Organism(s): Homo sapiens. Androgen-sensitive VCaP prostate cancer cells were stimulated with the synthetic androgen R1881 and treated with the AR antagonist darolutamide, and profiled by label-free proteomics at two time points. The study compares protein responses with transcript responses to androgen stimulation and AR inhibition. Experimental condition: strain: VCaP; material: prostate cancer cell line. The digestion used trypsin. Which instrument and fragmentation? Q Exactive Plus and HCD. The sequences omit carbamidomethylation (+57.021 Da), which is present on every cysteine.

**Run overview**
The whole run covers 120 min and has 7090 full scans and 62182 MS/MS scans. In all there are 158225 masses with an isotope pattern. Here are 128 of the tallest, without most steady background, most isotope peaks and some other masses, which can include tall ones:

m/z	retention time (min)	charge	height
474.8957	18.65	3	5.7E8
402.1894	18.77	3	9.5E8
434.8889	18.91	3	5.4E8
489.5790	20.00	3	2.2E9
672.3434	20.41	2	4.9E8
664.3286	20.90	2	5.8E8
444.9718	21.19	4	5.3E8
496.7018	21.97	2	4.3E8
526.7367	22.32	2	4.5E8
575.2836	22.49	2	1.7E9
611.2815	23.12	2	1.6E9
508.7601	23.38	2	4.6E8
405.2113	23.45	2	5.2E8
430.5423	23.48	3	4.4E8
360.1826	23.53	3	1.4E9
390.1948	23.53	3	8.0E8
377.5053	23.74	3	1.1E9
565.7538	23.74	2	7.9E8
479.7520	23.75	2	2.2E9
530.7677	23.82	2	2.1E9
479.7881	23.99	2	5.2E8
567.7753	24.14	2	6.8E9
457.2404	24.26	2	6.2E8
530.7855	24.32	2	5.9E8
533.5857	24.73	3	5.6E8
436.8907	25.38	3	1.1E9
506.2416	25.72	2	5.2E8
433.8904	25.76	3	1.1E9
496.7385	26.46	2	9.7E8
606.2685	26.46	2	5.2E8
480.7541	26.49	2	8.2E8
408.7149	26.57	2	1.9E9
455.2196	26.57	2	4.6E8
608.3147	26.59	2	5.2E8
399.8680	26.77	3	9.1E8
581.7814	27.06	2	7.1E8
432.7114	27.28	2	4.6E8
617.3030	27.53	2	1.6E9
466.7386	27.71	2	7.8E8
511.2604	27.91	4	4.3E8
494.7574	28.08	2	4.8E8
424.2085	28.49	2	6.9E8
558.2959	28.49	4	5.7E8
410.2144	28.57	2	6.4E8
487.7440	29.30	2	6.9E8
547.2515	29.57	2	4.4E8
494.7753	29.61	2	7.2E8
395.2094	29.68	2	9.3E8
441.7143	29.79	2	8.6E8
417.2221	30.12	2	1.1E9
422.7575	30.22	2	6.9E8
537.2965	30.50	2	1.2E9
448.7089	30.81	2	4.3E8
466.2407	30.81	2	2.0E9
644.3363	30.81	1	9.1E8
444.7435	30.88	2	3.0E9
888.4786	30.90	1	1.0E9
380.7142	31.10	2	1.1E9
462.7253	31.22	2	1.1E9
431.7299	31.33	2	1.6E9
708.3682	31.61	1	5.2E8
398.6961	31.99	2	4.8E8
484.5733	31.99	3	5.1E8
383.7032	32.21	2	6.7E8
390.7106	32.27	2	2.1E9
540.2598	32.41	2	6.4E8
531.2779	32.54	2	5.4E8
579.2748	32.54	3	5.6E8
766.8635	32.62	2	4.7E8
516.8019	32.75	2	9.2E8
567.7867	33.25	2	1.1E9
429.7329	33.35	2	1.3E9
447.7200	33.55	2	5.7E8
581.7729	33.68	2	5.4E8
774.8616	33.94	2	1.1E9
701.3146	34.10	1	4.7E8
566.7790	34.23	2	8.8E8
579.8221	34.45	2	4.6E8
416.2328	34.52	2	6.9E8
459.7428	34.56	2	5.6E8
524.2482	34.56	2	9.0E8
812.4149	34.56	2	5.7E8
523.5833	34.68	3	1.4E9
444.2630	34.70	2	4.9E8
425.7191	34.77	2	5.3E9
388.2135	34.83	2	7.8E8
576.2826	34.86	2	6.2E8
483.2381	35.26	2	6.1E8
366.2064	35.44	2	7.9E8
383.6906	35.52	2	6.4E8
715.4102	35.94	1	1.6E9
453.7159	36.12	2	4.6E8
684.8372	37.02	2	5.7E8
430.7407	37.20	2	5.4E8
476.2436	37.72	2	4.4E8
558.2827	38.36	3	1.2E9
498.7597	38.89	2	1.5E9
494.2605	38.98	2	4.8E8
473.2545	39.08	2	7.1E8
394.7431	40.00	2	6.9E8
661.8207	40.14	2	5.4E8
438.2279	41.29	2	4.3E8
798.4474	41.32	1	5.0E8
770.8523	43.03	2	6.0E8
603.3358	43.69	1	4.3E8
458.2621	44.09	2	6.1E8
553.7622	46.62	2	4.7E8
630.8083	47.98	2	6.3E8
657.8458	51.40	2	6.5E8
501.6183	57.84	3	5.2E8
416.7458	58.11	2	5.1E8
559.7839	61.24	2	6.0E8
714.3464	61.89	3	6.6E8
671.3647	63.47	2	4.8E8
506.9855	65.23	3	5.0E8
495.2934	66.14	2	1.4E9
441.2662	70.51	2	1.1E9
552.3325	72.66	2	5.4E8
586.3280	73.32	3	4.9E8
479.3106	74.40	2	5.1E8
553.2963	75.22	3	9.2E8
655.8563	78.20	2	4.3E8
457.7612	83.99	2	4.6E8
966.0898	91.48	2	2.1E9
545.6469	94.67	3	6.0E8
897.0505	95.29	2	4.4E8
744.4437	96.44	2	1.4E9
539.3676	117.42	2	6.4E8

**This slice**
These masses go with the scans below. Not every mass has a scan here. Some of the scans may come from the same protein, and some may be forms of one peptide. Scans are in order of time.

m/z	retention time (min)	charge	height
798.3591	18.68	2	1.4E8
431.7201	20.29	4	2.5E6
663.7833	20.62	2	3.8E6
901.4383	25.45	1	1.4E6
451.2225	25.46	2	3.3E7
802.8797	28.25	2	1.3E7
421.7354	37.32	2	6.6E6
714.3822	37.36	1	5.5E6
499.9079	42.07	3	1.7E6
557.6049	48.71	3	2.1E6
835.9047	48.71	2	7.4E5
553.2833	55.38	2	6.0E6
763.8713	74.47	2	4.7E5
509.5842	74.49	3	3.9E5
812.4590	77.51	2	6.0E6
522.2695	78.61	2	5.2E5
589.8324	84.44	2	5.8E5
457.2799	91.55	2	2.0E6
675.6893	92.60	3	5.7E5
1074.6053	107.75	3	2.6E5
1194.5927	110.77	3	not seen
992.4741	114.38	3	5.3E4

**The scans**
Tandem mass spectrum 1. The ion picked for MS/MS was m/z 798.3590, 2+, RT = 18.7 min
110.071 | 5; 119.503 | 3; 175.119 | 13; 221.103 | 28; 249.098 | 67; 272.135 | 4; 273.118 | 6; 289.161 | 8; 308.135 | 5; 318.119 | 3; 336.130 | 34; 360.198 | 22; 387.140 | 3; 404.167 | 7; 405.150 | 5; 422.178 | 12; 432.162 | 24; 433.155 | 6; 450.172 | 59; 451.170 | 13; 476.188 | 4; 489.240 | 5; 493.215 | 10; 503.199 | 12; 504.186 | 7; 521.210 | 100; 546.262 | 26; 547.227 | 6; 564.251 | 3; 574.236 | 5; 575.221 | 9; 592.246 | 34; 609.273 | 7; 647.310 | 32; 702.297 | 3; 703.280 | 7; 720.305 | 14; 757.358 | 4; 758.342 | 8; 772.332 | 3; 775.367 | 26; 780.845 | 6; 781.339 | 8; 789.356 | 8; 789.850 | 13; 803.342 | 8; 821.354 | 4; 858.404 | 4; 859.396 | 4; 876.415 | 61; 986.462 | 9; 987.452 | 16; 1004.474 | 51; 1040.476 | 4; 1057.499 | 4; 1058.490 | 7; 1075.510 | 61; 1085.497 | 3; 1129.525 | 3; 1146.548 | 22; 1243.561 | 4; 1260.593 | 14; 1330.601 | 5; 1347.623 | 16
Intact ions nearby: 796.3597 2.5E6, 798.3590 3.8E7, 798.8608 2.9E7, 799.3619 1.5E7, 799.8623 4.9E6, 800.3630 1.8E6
Likeliest peptide: no confident match

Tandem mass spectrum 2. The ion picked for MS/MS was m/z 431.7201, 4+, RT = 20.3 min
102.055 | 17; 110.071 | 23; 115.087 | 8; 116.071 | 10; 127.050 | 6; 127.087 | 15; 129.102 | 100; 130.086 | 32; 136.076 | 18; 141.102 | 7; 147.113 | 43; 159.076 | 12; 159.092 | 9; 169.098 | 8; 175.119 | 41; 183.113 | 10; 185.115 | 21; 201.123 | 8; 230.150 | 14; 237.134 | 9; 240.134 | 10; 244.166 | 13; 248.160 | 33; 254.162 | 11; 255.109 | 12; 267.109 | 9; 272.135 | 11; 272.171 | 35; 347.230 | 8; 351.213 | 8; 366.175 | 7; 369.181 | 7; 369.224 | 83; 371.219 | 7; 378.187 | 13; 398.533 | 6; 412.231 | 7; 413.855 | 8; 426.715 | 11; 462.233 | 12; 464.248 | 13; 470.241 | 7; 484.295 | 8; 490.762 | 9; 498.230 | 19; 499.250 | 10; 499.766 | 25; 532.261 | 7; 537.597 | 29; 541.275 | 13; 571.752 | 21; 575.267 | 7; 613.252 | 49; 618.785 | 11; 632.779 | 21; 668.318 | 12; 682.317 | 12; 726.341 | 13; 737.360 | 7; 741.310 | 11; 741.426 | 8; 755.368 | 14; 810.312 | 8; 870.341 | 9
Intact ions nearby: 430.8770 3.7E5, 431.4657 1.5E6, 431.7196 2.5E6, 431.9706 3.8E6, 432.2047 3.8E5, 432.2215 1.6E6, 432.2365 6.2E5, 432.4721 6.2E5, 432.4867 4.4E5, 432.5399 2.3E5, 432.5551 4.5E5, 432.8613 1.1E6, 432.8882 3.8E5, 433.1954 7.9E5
Likeliest peptide: IDRPEDAGEKEHVTK
How sure: very strong, 99%
Protein: Histone-lysine N-methyltransferase 2A (KMT2A, Q03164)
Assigned peaks: y1-H2O = 129.102, y1 = 147.113, y2 = 248.160, y1-NH3 = 130.086, y14+++ = 537.597, y9++ = 499.766, immonium H = 110.071, internal DRPE = 498.230, immonium E = 102.055, y2-H2O = 230.150, y8++ = 464.248, b6 = 726.341, y2-NH3++ = 116.071, y13+++ = 499.250, y9-H2O++ = 490.762, a2 = 201.123, y3 = 347.230, y6 = 741.426, y6++ = 371.219, internal EHV = 366.175

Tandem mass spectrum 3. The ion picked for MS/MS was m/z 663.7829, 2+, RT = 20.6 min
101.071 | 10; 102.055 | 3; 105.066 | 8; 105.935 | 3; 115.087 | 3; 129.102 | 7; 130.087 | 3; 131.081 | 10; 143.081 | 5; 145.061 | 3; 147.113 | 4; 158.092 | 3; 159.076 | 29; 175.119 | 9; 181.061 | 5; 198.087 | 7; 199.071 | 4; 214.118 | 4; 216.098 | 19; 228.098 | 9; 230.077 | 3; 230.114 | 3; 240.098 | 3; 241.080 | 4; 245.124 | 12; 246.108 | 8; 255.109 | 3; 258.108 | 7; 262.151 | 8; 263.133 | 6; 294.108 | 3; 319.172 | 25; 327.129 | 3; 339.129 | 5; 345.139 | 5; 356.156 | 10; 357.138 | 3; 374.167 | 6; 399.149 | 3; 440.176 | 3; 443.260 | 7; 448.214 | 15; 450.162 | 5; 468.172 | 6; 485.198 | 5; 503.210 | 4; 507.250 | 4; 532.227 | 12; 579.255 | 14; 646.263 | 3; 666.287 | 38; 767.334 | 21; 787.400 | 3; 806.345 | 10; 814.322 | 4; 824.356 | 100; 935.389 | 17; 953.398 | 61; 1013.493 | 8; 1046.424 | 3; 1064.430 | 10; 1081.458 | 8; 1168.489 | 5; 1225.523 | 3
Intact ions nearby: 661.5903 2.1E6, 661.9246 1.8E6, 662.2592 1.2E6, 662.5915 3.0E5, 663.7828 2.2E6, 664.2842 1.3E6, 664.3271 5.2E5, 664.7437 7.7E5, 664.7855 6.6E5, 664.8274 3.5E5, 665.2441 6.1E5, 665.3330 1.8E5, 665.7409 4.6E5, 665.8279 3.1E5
Likeliest peptide: TGSQEGTSMEGSR
How sure: very strong, 99%
Protein: Protein HID1 (HID1, Q8IV36)
Assigned peaks: y8 = 824.356, y9 = 953.398, y6 = 666.287, b2 = 159.076, y3 = 319.172, y7 = 767.334, internal SQ = 216.098, y9-H2O = 935.389, y4 = 448.214, y5 = 579.255, y2-NH3 = 245.124, y10-H2O++ = 532.227, y10-NH3 = 1064.430, immonium Q = 101.071, y8-H2O = 806.345, a2 = 131.081, b4-H2O = 356.156, b3-H2O = 228.098, y1 = 175.119, y10 = 1081.458, y2 = 262.151, b3 = 246.108, internal SQ-H2O = 198.087, internal QE = 258.108, b4 = 374.167, b5-H2O = 485.198, y11 = 1168.489, internal SQE = 345.139, b5 = 503.210, b4-NH3 = 357.138, internal GS = 145.061, internal SQE-H2O = 327.129, internal QE-H2O = 240.098, internal QE-CO = 230.114, y1-NH3 = 158.092, immonium E = 102.055

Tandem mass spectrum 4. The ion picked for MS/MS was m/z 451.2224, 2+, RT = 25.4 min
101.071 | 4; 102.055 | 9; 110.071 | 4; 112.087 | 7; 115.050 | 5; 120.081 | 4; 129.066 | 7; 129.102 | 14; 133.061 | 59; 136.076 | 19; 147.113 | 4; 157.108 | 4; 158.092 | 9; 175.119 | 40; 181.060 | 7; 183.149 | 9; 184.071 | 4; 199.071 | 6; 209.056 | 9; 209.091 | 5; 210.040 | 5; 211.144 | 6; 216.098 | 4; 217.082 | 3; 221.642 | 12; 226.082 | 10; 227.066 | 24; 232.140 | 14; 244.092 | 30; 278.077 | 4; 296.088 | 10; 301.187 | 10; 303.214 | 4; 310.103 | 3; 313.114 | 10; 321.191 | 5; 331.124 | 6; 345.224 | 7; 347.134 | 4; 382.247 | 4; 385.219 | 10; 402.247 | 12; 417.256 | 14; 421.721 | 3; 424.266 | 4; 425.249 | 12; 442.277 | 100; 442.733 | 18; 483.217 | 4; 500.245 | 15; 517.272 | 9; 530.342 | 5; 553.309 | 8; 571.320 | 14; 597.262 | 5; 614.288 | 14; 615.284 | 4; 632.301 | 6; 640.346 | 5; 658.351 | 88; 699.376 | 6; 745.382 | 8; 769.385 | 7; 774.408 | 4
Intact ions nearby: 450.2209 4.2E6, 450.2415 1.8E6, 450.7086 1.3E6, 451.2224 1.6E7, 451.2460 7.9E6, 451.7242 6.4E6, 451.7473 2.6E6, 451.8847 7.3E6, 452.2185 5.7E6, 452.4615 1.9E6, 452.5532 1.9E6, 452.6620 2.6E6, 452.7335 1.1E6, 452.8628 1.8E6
Likeliest peptide: DQSEPLGR
How sure: very strong, 99%
Protein: 2',5'-phosphodiesterase 12 (PDE12, Q6L8Q7)
Assigned peaks: y4 = 442.277, y6 = 658.351, y1 = 175.119, b2 = 244.092, b2-NH3 = 227.066, y2 = 232.140, y5 = 571.320, y4-NH3 = 425.249, y4++ = 221.642, b3-H2O = 313.114, b2-H2O = 226.082, internal PL-CO = 183.149, immonium E = 102.055, y1-NH3 = 158.092, y5-H2O = 553.309, immonium R-NH3 = 112.087, y3 = 345.224, y7-NH3 = 769.385, internal PL = 211.144, internal SE-H2O = 199.071, b3 = 331.124, y6-H2O = 640.346, y4-H2O = 424.266, a2 = 216.098, immonium Q = 101.071, y1-H2O = 157.108, internal SE = 217.082
Further peaks fit a co-eluting peptide: RLDDNIR/2 at m/z 451.25, with b3 = 385.219, y3 = 402.247, b4 = 500.245, y4 = 517.272, b5 = 614.288, y5 = 632.301, y6 = 745.382

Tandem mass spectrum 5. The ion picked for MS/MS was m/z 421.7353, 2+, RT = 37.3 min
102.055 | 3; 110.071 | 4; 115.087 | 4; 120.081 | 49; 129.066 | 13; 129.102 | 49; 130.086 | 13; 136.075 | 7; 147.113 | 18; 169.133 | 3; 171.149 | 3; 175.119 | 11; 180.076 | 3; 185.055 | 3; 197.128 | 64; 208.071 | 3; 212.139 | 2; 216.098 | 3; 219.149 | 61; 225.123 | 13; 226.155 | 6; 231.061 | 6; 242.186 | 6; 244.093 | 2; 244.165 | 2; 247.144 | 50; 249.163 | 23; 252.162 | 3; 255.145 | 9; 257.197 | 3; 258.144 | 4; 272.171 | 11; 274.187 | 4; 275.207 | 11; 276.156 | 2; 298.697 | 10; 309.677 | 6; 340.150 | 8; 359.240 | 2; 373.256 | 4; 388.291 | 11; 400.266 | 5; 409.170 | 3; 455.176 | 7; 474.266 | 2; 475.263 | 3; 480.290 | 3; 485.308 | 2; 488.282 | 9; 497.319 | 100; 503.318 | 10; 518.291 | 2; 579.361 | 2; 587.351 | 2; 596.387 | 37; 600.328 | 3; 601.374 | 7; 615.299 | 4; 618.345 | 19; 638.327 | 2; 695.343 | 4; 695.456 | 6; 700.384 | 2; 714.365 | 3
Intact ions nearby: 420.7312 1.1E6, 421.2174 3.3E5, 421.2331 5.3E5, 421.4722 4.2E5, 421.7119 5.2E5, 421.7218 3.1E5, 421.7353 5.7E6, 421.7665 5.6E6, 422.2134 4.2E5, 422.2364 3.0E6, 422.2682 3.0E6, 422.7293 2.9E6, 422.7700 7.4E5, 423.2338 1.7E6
Likeliest peptide: [Gln->pyro-Glu]-QIDDLKK
How sure: very strong, 99%
Protein: Ataxin-2 (ATXN2, Q99700)
Assigned peaks: a2 = 197.128, y1-H2O = 129.102, y5 = 618.345, y1 = 147.113, b2 = 225.123, y1-NH3 = 130.086, y2 = 275.207, y3 = 388.291, y4 = 503.318, b3 = 340.150, b4 = 455.176, y5++ = 309.677, y2-H2O = 257.197, y4++ = 252.162, y4-H2O = 485.308
Further peaks fit a co-eluting peptide: FVVPKPR/2 at m/z 421.77, with y1 = 175.119, b2 = 247.144, y2 = 272.171, y3 = 400.266, y4 = 497.319, y5 = 596.387, y6 = 695.456

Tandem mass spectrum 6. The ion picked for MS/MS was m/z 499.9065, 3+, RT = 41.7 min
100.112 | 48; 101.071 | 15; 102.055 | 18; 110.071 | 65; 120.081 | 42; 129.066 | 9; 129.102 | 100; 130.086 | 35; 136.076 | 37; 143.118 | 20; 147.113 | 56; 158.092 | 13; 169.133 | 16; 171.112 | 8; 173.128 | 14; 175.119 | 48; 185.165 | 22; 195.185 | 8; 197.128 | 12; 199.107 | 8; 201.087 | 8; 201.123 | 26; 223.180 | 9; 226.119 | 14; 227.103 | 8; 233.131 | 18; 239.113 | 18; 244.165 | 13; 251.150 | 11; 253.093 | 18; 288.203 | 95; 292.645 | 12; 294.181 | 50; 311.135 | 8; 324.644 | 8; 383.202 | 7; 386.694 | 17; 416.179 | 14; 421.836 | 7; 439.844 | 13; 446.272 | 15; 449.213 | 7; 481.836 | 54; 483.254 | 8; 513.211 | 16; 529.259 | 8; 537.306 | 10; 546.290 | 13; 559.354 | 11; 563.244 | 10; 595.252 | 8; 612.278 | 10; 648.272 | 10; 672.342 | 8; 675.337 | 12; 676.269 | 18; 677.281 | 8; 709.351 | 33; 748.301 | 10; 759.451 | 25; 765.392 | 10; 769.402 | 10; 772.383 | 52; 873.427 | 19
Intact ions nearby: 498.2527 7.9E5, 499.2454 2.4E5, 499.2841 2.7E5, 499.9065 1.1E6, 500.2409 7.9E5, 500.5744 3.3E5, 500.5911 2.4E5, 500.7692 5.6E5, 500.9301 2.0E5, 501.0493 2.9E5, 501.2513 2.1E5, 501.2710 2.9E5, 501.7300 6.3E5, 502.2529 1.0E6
Likeliest peptide: M[Oxidation]LHDYIGDKDFK
How sure: very strong, 99%
Protein: Puromycin-sensitive aminopeptidase (NPEPPS, P55786) (or a close relative)
Assigned peaks: y1-H2O = 129.102, immonium H = 110.071, y1 = 147.113, y2 = 294.181, immonium F = 120.081, immonium Y = 136.076, y1-NH3 = 130.086, y6 = 709.351, b5 = 676.269, a2 = 233.131, b4 = 513.211, internal GDKD = 416.179, b2-CH4SO = 197.128, y4 = 537.306, b5-CH4SO = 612.278, b4-CH4SO = 449.213

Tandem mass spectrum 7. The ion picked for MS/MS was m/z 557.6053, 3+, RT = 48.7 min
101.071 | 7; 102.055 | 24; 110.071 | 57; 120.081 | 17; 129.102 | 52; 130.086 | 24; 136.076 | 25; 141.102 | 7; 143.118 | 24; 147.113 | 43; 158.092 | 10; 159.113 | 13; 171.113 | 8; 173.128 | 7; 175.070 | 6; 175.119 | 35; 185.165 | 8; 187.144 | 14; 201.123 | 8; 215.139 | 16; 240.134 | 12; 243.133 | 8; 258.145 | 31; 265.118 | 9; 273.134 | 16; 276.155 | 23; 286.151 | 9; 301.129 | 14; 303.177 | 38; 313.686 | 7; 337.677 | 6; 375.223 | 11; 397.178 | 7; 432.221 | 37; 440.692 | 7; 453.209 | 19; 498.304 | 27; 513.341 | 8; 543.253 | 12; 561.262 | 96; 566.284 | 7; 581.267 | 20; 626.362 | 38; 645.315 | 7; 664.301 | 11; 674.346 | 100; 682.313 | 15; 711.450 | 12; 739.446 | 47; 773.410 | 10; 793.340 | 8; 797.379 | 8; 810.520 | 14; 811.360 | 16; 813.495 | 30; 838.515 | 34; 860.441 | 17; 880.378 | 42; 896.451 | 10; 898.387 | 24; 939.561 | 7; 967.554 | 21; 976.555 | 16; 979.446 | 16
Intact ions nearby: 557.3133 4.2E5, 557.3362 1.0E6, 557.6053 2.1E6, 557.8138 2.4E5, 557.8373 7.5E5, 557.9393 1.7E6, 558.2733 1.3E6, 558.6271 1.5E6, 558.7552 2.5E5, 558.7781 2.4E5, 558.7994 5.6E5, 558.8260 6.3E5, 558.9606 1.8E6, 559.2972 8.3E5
Likeliest peptide: DSLHQTESVLEEQR
How sure: very strong, 99%
Protein: ATR-interacting protein (ATRIP, Q8WXE1)
Assigned peaks: y5 = 674.346, y4 = 561.262, immonium H = 110.071, b8-H2O = 880.378, y2 = 303.177, y3 = 432.221, y1 = 175.119, b8 = 898.387, immonium E = 102.055, b5 = 581.267, b4 = 453.209, y7 = 860.441, b9-H2O = 979.446, internal LE-CO = 215.139, b7 = 811.360, b6 = 682.313, y4-H2O = 543.253, b6-H2O = 664.301, y6 = 773.410, y1-NH3 = 158.092, y2-NH3 = 286.151, internal SL = 201.123, internal LE = 243.133, b7-H2O = 793.340, internal SL-CO = 173.128, immonium Q = 101.071, b7-H2O++ = 397.178, b8-H2O++ = 440.692, y5++ = 337.677, a2 = 175.070

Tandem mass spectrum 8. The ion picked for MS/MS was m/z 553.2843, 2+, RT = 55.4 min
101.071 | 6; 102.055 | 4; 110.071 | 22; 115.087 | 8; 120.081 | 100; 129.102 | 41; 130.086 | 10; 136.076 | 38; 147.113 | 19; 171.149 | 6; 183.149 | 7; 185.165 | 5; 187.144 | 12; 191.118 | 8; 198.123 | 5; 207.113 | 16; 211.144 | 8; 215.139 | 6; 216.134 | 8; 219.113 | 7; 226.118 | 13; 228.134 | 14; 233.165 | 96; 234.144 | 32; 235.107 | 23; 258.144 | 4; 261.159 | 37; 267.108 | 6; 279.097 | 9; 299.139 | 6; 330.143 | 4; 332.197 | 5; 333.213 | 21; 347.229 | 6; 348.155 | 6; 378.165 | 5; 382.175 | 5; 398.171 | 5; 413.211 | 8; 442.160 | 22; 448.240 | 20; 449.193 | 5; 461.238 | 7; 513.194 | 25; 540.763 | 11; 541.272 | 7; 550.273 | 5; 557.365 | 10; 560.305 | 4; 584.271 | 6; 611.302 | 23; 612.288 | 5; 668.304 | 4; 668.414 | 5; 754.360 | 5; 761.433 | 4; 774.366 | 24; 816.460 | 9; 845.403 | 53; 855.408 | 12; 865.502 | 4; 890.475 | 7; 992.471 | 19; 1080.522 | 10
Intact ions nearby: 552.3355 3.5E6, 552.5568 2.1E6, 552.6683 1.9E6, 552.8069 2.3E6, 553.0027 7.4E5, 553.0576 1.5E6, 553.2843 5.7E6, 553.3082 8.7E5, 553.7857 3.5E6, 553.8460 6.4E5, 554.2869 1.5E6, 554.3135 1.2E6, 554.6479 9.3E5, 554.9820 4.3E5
Likeliest peptide: IFAYYDVSK
How sure: very strong, 99%
Protein: Secretagogin (SCGN, O76038)
Assigned peaks: immonium F = 120.081, a2 = 233.165, y7 = 845.403, y1-H2O = 129.102, immonium Y = 136.076, b2 = 261.159, y2 = 234.144, internal AYYD = 513.194, y6 = 774.366, y5 = 611.302, internal AY = 235.107, internal YYD = 442.160, y3 = 333.213, y4 = 448.240, y1 = 147.113, y8 = 992.471, internal AY-CO = 207.113, y1-NH3 = 130.086, internal YD = 279.097, internal FA-CO = 191.118, y2-H2O = 216.134, internal FA = 219.113, b3 = 332.197, internal AYY = 398.171, internal YDV = 378.165, internal FAY = 382.175

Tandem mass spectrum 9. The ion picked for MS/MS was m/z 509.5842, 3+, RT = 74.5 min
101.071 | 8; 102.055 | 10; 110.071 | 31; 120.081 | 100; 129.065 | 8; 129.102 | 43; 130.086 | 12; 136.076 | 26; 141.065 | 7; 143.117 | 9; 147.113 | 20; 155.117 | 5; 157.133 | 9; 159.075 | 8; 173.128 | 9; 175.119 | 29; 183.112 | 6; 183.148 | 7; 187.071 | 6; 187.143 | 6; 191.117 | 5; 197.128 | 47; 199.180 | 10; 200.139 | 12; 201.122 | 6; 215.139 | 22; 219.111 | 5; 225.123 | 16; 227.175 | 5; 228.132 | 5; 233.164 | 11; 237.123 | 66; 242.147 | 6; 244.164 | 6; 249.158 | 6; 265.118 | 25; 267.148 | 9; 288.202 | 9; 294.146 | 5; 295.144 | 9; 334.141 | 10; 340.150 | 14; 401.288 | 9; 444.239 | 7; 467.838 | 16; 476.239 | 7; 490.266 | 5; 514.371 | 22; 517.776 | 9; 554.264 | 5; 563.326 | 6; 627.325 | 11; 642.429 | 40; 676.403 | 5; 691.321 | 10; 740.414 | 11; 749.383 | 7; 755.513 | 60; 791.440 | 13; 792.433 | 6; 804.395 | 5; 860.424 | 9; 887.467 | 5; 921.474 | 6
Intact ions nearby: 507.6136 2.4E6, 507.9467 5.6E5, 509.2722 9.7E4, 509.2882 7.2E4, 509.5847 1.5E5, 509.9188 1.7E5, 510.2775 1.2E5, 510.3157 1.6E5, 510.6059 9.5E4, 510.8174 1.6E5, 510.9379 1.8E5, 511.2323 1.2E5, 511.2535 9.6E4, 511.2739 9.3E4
Likeliest peptide: ELDAFFLHM[Oxidation]LM[Oxidation]K
How sure: very strong, 99%
Protein: Secretagogin (SCGN, O76038)
Assigned peaks: immonium F = 120.081, y1-H2O = 129.102, immonium H = 110.071, a2 = 215.139, y1 = 147.113, b2-H2O = 225.123, b3-H2O = 340.150, y1-NH3 = 130.086, y5-CH4SO = 627.325, y5 = 691.321, a1 = 102.055, y7++ = 476.239, y7-CH4SO++ = 444.239, y2 = 294.146, y4-CH4SO = 490.266, y4 = 554.264

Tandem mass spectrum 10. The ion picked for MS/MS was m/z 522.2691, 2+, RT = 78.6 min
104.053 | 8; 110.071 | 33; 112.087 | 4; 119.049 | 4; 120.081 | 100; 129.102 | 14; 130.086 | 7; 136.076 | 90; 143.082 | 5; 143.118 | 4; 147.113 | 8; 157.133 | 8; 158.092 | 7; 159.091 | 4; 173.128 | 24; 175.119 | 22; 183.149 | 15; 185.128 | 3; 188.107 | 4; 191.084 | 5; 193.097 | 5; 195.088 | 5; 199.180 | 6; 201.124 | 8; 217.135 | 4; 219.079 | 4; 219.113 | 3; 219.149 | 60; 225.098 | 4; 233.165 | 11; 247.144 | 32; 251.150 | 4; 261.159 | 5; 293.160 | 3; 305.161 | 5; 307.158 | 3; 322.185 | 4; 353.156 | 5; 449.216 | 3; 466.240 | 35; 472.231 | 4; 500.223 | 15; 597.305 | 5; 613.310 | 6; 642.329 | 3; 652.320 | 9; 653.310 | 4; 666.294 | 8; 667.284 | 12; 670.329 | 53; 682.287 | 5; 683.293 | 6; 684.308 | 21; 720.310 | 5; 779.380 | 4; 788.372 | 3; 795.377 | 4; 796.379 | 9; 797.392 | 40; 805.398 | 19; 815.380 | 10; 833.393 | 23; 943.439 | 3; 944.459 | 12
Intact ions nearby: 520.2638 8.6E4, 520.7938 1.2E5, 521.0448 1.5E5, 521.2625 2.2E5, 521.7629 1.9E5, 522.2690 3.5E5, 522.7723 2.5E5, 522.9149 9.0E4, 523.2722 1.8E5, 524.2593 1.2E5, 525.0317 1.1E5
Likeliest peptide: VFLW[Dioxidation]GSFR
How sure: strong, 90%
Protein: Regulator of chromosome condensation (RCC1, P18754)
Assigned peaks: immonium F = 120.081, a2 = 219.149, y6 = 797.392, y4 = 466.240, b2 = 247.144, y1 = 175.119, y5 = 684.308, y5-NH3 = 667.284, y7 = 944.459, internal FL-CO = 233.165, y5-H2O = 666.294, y1-NH3 = 158.092, internal FL = 261.159, y2-NH3 = 305.161, immonium W = 159.091, immonium R-NH3 = 112.087, y6-H2O = 779.380, y2 = 322.185, y4-NH3 = 449.216

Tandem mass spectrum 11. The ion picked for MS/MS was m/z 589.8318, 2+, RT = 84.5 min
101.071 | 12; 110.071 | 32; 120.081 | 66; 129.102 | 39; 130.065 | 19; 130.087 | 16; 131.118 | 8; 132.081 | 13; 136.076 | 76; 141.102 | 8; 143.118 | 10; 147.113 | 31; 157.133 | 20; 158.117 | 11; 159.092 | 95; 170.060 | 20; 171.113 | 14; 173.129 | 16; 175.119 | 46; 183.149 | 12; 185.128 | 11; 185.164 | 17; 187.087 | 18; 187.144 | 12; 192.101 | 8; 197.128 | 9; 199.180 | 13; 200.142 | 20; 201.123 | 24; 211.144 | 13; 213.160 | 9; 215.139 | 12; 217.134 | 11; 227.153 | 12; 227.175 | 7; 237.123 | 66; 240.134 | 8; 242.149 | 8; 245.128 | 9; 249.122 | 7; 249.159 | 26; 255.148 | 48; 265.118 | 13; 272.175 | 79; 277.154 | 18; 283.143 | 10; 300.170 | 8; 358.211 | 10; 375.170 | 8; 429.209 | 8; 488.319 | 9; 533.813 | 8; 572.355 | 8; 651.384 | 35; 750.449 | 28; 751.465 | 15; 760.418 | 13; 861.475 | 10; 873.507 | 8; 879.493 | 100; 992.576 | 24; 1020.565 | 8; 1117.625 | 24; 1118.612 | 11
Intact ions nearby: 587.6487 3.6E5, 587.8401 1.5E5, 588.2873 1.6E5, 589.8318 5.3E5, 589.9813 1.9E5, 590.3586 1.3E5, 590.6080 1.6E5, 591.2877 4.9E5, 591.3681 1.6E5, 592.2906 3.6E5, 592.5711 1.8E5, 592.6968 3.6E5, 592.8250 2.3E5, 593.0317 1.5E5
Likeliest peptide: WIEVYSLLR
How sure: very strong, 99%
Protein: Lysine-specific demethylase 3A (KDM3A, Q9Y4C1)
Assigned peaks: y7 = 879.493, immonium W = 159.092, a2 = 272.175, immonium Y = 136.076, y1 = 175.119, y5 = 651.384, y6 = 750.449, y8 = 992.576, y7-H2O = 861.475, y4 = 488.319, b2 = 300.170, b3 = 429.209

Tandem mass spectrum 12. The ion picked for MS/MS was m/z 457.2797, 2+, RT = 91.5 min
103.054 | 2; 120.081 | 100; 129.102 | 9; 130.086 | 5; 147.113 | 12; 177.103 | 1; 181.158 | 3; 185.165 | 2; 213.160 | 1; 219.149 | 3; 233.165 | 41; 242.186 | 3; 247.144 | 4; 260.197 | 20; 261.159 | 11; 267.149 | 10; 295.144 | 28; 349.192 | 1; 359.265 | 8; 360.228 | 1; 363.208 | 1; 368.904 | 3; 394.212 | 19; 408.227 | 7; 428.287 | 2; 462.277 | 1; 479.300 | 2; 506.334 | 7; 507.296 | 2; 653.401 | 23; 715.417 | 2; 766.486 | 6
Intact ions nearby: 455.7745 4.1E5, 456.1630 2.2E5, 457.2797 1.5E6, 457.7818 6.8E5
Likeliest peptide: FLFFVLK
How sure: very strong, 99%
Protein: Protein HID1 (HID1, Q8IV36)
Assigned peaks: immonium F = 120.081, a2 = 233.165, internal FF = 295.144, y5 = 653.401, y2 = 260.197, internal FFV = 394.212, y1 = 147.113, b2 = 261.159, internal FF-CO = 267.149, y1-H2O = 129.102, y3 = 359.265, y4 = 506.334, b3 = 408.227, y6 = 766.486, y1-NH3 = 130.086, internal FV = 247.144, y2-H2O = 242.186, internal FV-CO = 219.149, internal LFFV = 507.296, internal VL-CO = 185.165, internal FVL = 360.228, internal VL = 213.160

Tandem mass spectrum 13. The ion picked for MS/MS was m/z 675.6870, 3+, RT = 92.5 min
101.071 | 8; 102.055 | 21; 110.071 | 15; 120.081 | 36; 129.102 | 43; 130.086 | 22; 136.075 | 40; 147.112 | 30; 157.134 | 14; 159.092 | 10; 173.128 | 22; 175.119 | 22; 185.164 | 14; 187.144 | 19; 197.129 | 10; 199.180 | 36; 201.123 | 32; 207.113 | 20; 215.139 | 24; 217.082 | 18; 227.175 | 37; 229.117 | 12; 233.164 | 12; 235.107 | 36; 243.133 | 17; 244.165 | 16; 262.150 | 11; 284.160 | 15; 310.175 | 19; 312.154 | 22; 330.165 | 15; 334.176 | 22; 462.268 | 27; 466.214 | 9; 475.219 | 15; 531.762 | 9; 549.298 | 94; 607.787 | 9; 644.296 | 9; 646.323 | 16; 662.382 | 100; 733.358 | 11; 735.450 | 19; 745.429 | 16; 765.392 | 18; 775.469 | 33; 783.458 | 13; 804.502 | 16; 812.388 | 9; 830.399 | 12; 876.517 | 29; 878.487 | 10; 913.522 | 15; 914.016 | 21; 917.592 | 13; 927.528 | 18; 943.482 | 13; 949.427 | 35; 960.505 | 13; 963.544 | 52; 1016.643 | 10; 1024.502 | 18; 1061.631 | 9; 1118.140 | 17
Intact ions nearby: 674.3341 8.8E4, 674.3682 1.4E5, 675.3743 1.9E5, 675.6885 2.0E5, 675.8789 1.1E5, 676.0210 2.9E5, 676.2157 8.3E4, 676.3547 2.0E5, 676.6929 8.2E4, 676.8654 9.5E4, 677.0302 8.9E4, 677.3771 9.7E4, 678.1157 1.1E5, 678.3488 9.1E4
Likeliest peptide: M[Oxidation]KQELSSELSTLLSSLSR
How sure: very strong, 99%
Protein: Nucleoporin NUP188 (NUP188, Q5SRE5)
Assigned peaks: y6 = 662.382, y5 = 549.298, y9 = 963.544, b8 = 949.427, y7 = 775.469, y8 = 876.517, y4 = 462.268, internal ELS-H2O = 312.154, y1 = 175.119, immonium E = 102.055, b5 = 646.323, internal ELS = 330.165, b8++ = 475.219, b6 = 733.358, y2 = 262.150, b8-H2O++ = 466.214, b9++ = 531.762, immonium Q = 101.071

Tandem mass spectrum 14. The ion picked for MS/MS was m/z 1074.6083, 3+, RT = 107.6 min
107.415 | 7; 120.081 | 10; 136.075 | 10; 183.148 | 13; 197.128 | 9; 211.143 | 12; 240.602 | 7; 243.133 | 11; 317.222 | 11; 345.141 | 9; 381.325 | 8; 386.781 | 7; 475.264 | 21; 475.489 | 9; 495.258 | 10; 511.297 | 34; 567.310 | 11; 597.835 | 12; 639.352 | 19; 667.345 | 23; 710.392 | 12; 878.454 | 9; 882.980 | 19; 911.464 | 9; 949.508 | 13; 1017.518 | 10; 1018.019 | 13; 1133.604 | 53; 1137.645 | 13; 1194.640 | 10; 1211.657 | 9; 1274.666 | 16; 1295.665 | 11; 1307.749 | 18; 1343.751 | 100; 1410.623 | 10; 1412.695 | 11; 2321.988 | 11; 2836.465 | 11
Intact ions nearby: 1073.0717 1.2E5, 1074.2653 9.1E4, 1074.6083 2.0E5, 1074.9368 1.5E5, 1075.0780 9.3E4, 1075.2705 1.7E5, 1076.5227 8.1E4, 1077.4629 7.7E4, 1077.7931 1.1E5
Likeliest peptide: no reliable match

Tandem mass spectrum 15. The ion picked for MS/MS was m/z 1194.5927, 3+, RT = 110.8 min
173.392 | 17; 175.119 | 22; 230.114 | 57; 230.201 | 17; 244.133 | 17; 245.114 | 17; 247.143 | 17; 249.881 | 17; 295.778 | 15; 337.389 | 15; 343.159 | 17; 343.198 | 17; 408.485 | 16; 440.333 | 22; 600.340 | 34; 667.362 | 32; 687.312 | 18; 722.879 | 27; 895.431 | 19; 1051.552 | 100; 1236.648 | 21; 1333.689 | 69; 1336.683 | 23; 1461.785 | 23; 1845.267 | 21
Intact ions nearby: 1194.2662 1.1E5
Likeliest peptide: TGALEGPEVDGFVKDMMELVQPSISGVDLDKFR as its M+2 isotope
How sure: weak, 55%
Runners-up: TGALEGPEVDGFVKDMMELVQ[Deamidated]PSISGVDLDKFR as its M+1 isotope - very weak, 5%
Protein: Secretagogin (SCGN, O76038), if the peptide is right
Assigned peaks (first sequence): y12 = 1333.689, b3 = 230.114, y12++ = 667.362, y13-NH3++ = 722.879, y13 = 1461.785, y1 = 175.119, y11 = 1236.648, b4 = 343.198, internal FV = 247.143

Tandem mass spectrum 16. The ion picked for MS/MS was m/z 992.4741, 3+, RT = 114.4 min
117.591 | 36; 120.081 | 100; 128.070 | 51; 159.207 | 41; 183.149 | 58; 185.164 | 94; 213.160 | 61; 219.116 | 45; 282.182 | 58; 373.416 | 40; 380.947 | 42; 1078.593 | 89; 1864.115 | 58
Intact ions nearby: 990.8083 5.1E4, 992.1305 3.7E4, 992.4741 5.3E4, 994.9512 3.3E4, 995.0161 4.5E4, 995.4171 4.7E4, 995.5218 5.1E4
Likeliest peptide: not identified

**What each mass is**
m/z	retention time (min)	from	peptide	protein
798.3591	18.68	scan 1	unknown	-
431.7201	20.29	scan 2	IDRPEDAGEKEHVTK	KMT2A
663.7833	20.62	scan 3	TGSQEGTSMEGSR	HID1
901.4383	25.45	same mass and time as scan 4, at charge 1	DQSEPLGR	PDE12
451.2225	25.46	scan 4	DQSEPLGR	PDE12
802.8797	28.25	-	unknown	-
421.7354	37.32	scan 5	[Gln->pyro-Glu]-QIDDLKK	ATXN2
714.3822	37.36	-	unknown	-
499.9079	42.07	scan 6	M[Oxidation]LHDYIGDKDFK	NPEPPS (or a close relative)
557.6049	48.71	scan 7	DSLHQTESVLEEQR	ATRIP
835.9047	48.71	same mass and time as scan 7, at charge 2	DSLHQTESVLEEQR	ATRIP
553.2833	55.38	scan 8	IFAYYDVSK	SCGN
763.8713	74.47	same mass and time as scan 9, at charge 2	ELDAFFLHM[Oxidation]LM[Oxidation]K	SCGN
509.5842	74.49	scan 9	ELDAFFLHM[Oxidation]LM[Oxidation]K	SCGN
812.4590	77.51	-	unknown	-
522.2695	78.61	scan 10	VFLW[Dioxidation]GSFR	RCC1
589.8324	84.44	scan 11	WIEVYSLLR	KDM3A
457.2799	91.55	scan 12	FLFFVLK	HID1
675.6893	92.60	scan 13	M[Oxidation]KQELSSELSTLLSSLSR	NUP188
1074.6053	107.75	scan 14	unknown	-
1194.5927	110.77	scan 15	TGALEGPEVDGFVKDMMELVQPSISGVDLDKFR as its M+2 isotope (uncertain)	SCGN, if the peptide is right
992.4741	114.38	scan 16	unknown	-

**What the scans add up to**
- Scans 3 and 12: 2 peptides of Protein HID1 (HID1, Q8IV36). These scans cover residues 385-391 and 591-603 of its 788 residues.
- Scans 8 and 9: 2 peptides of Secretagogin (SCGN, O76038). These scans cover residues 36-47 and 205-213 of its 276 residues. Scan 15 may belong here too.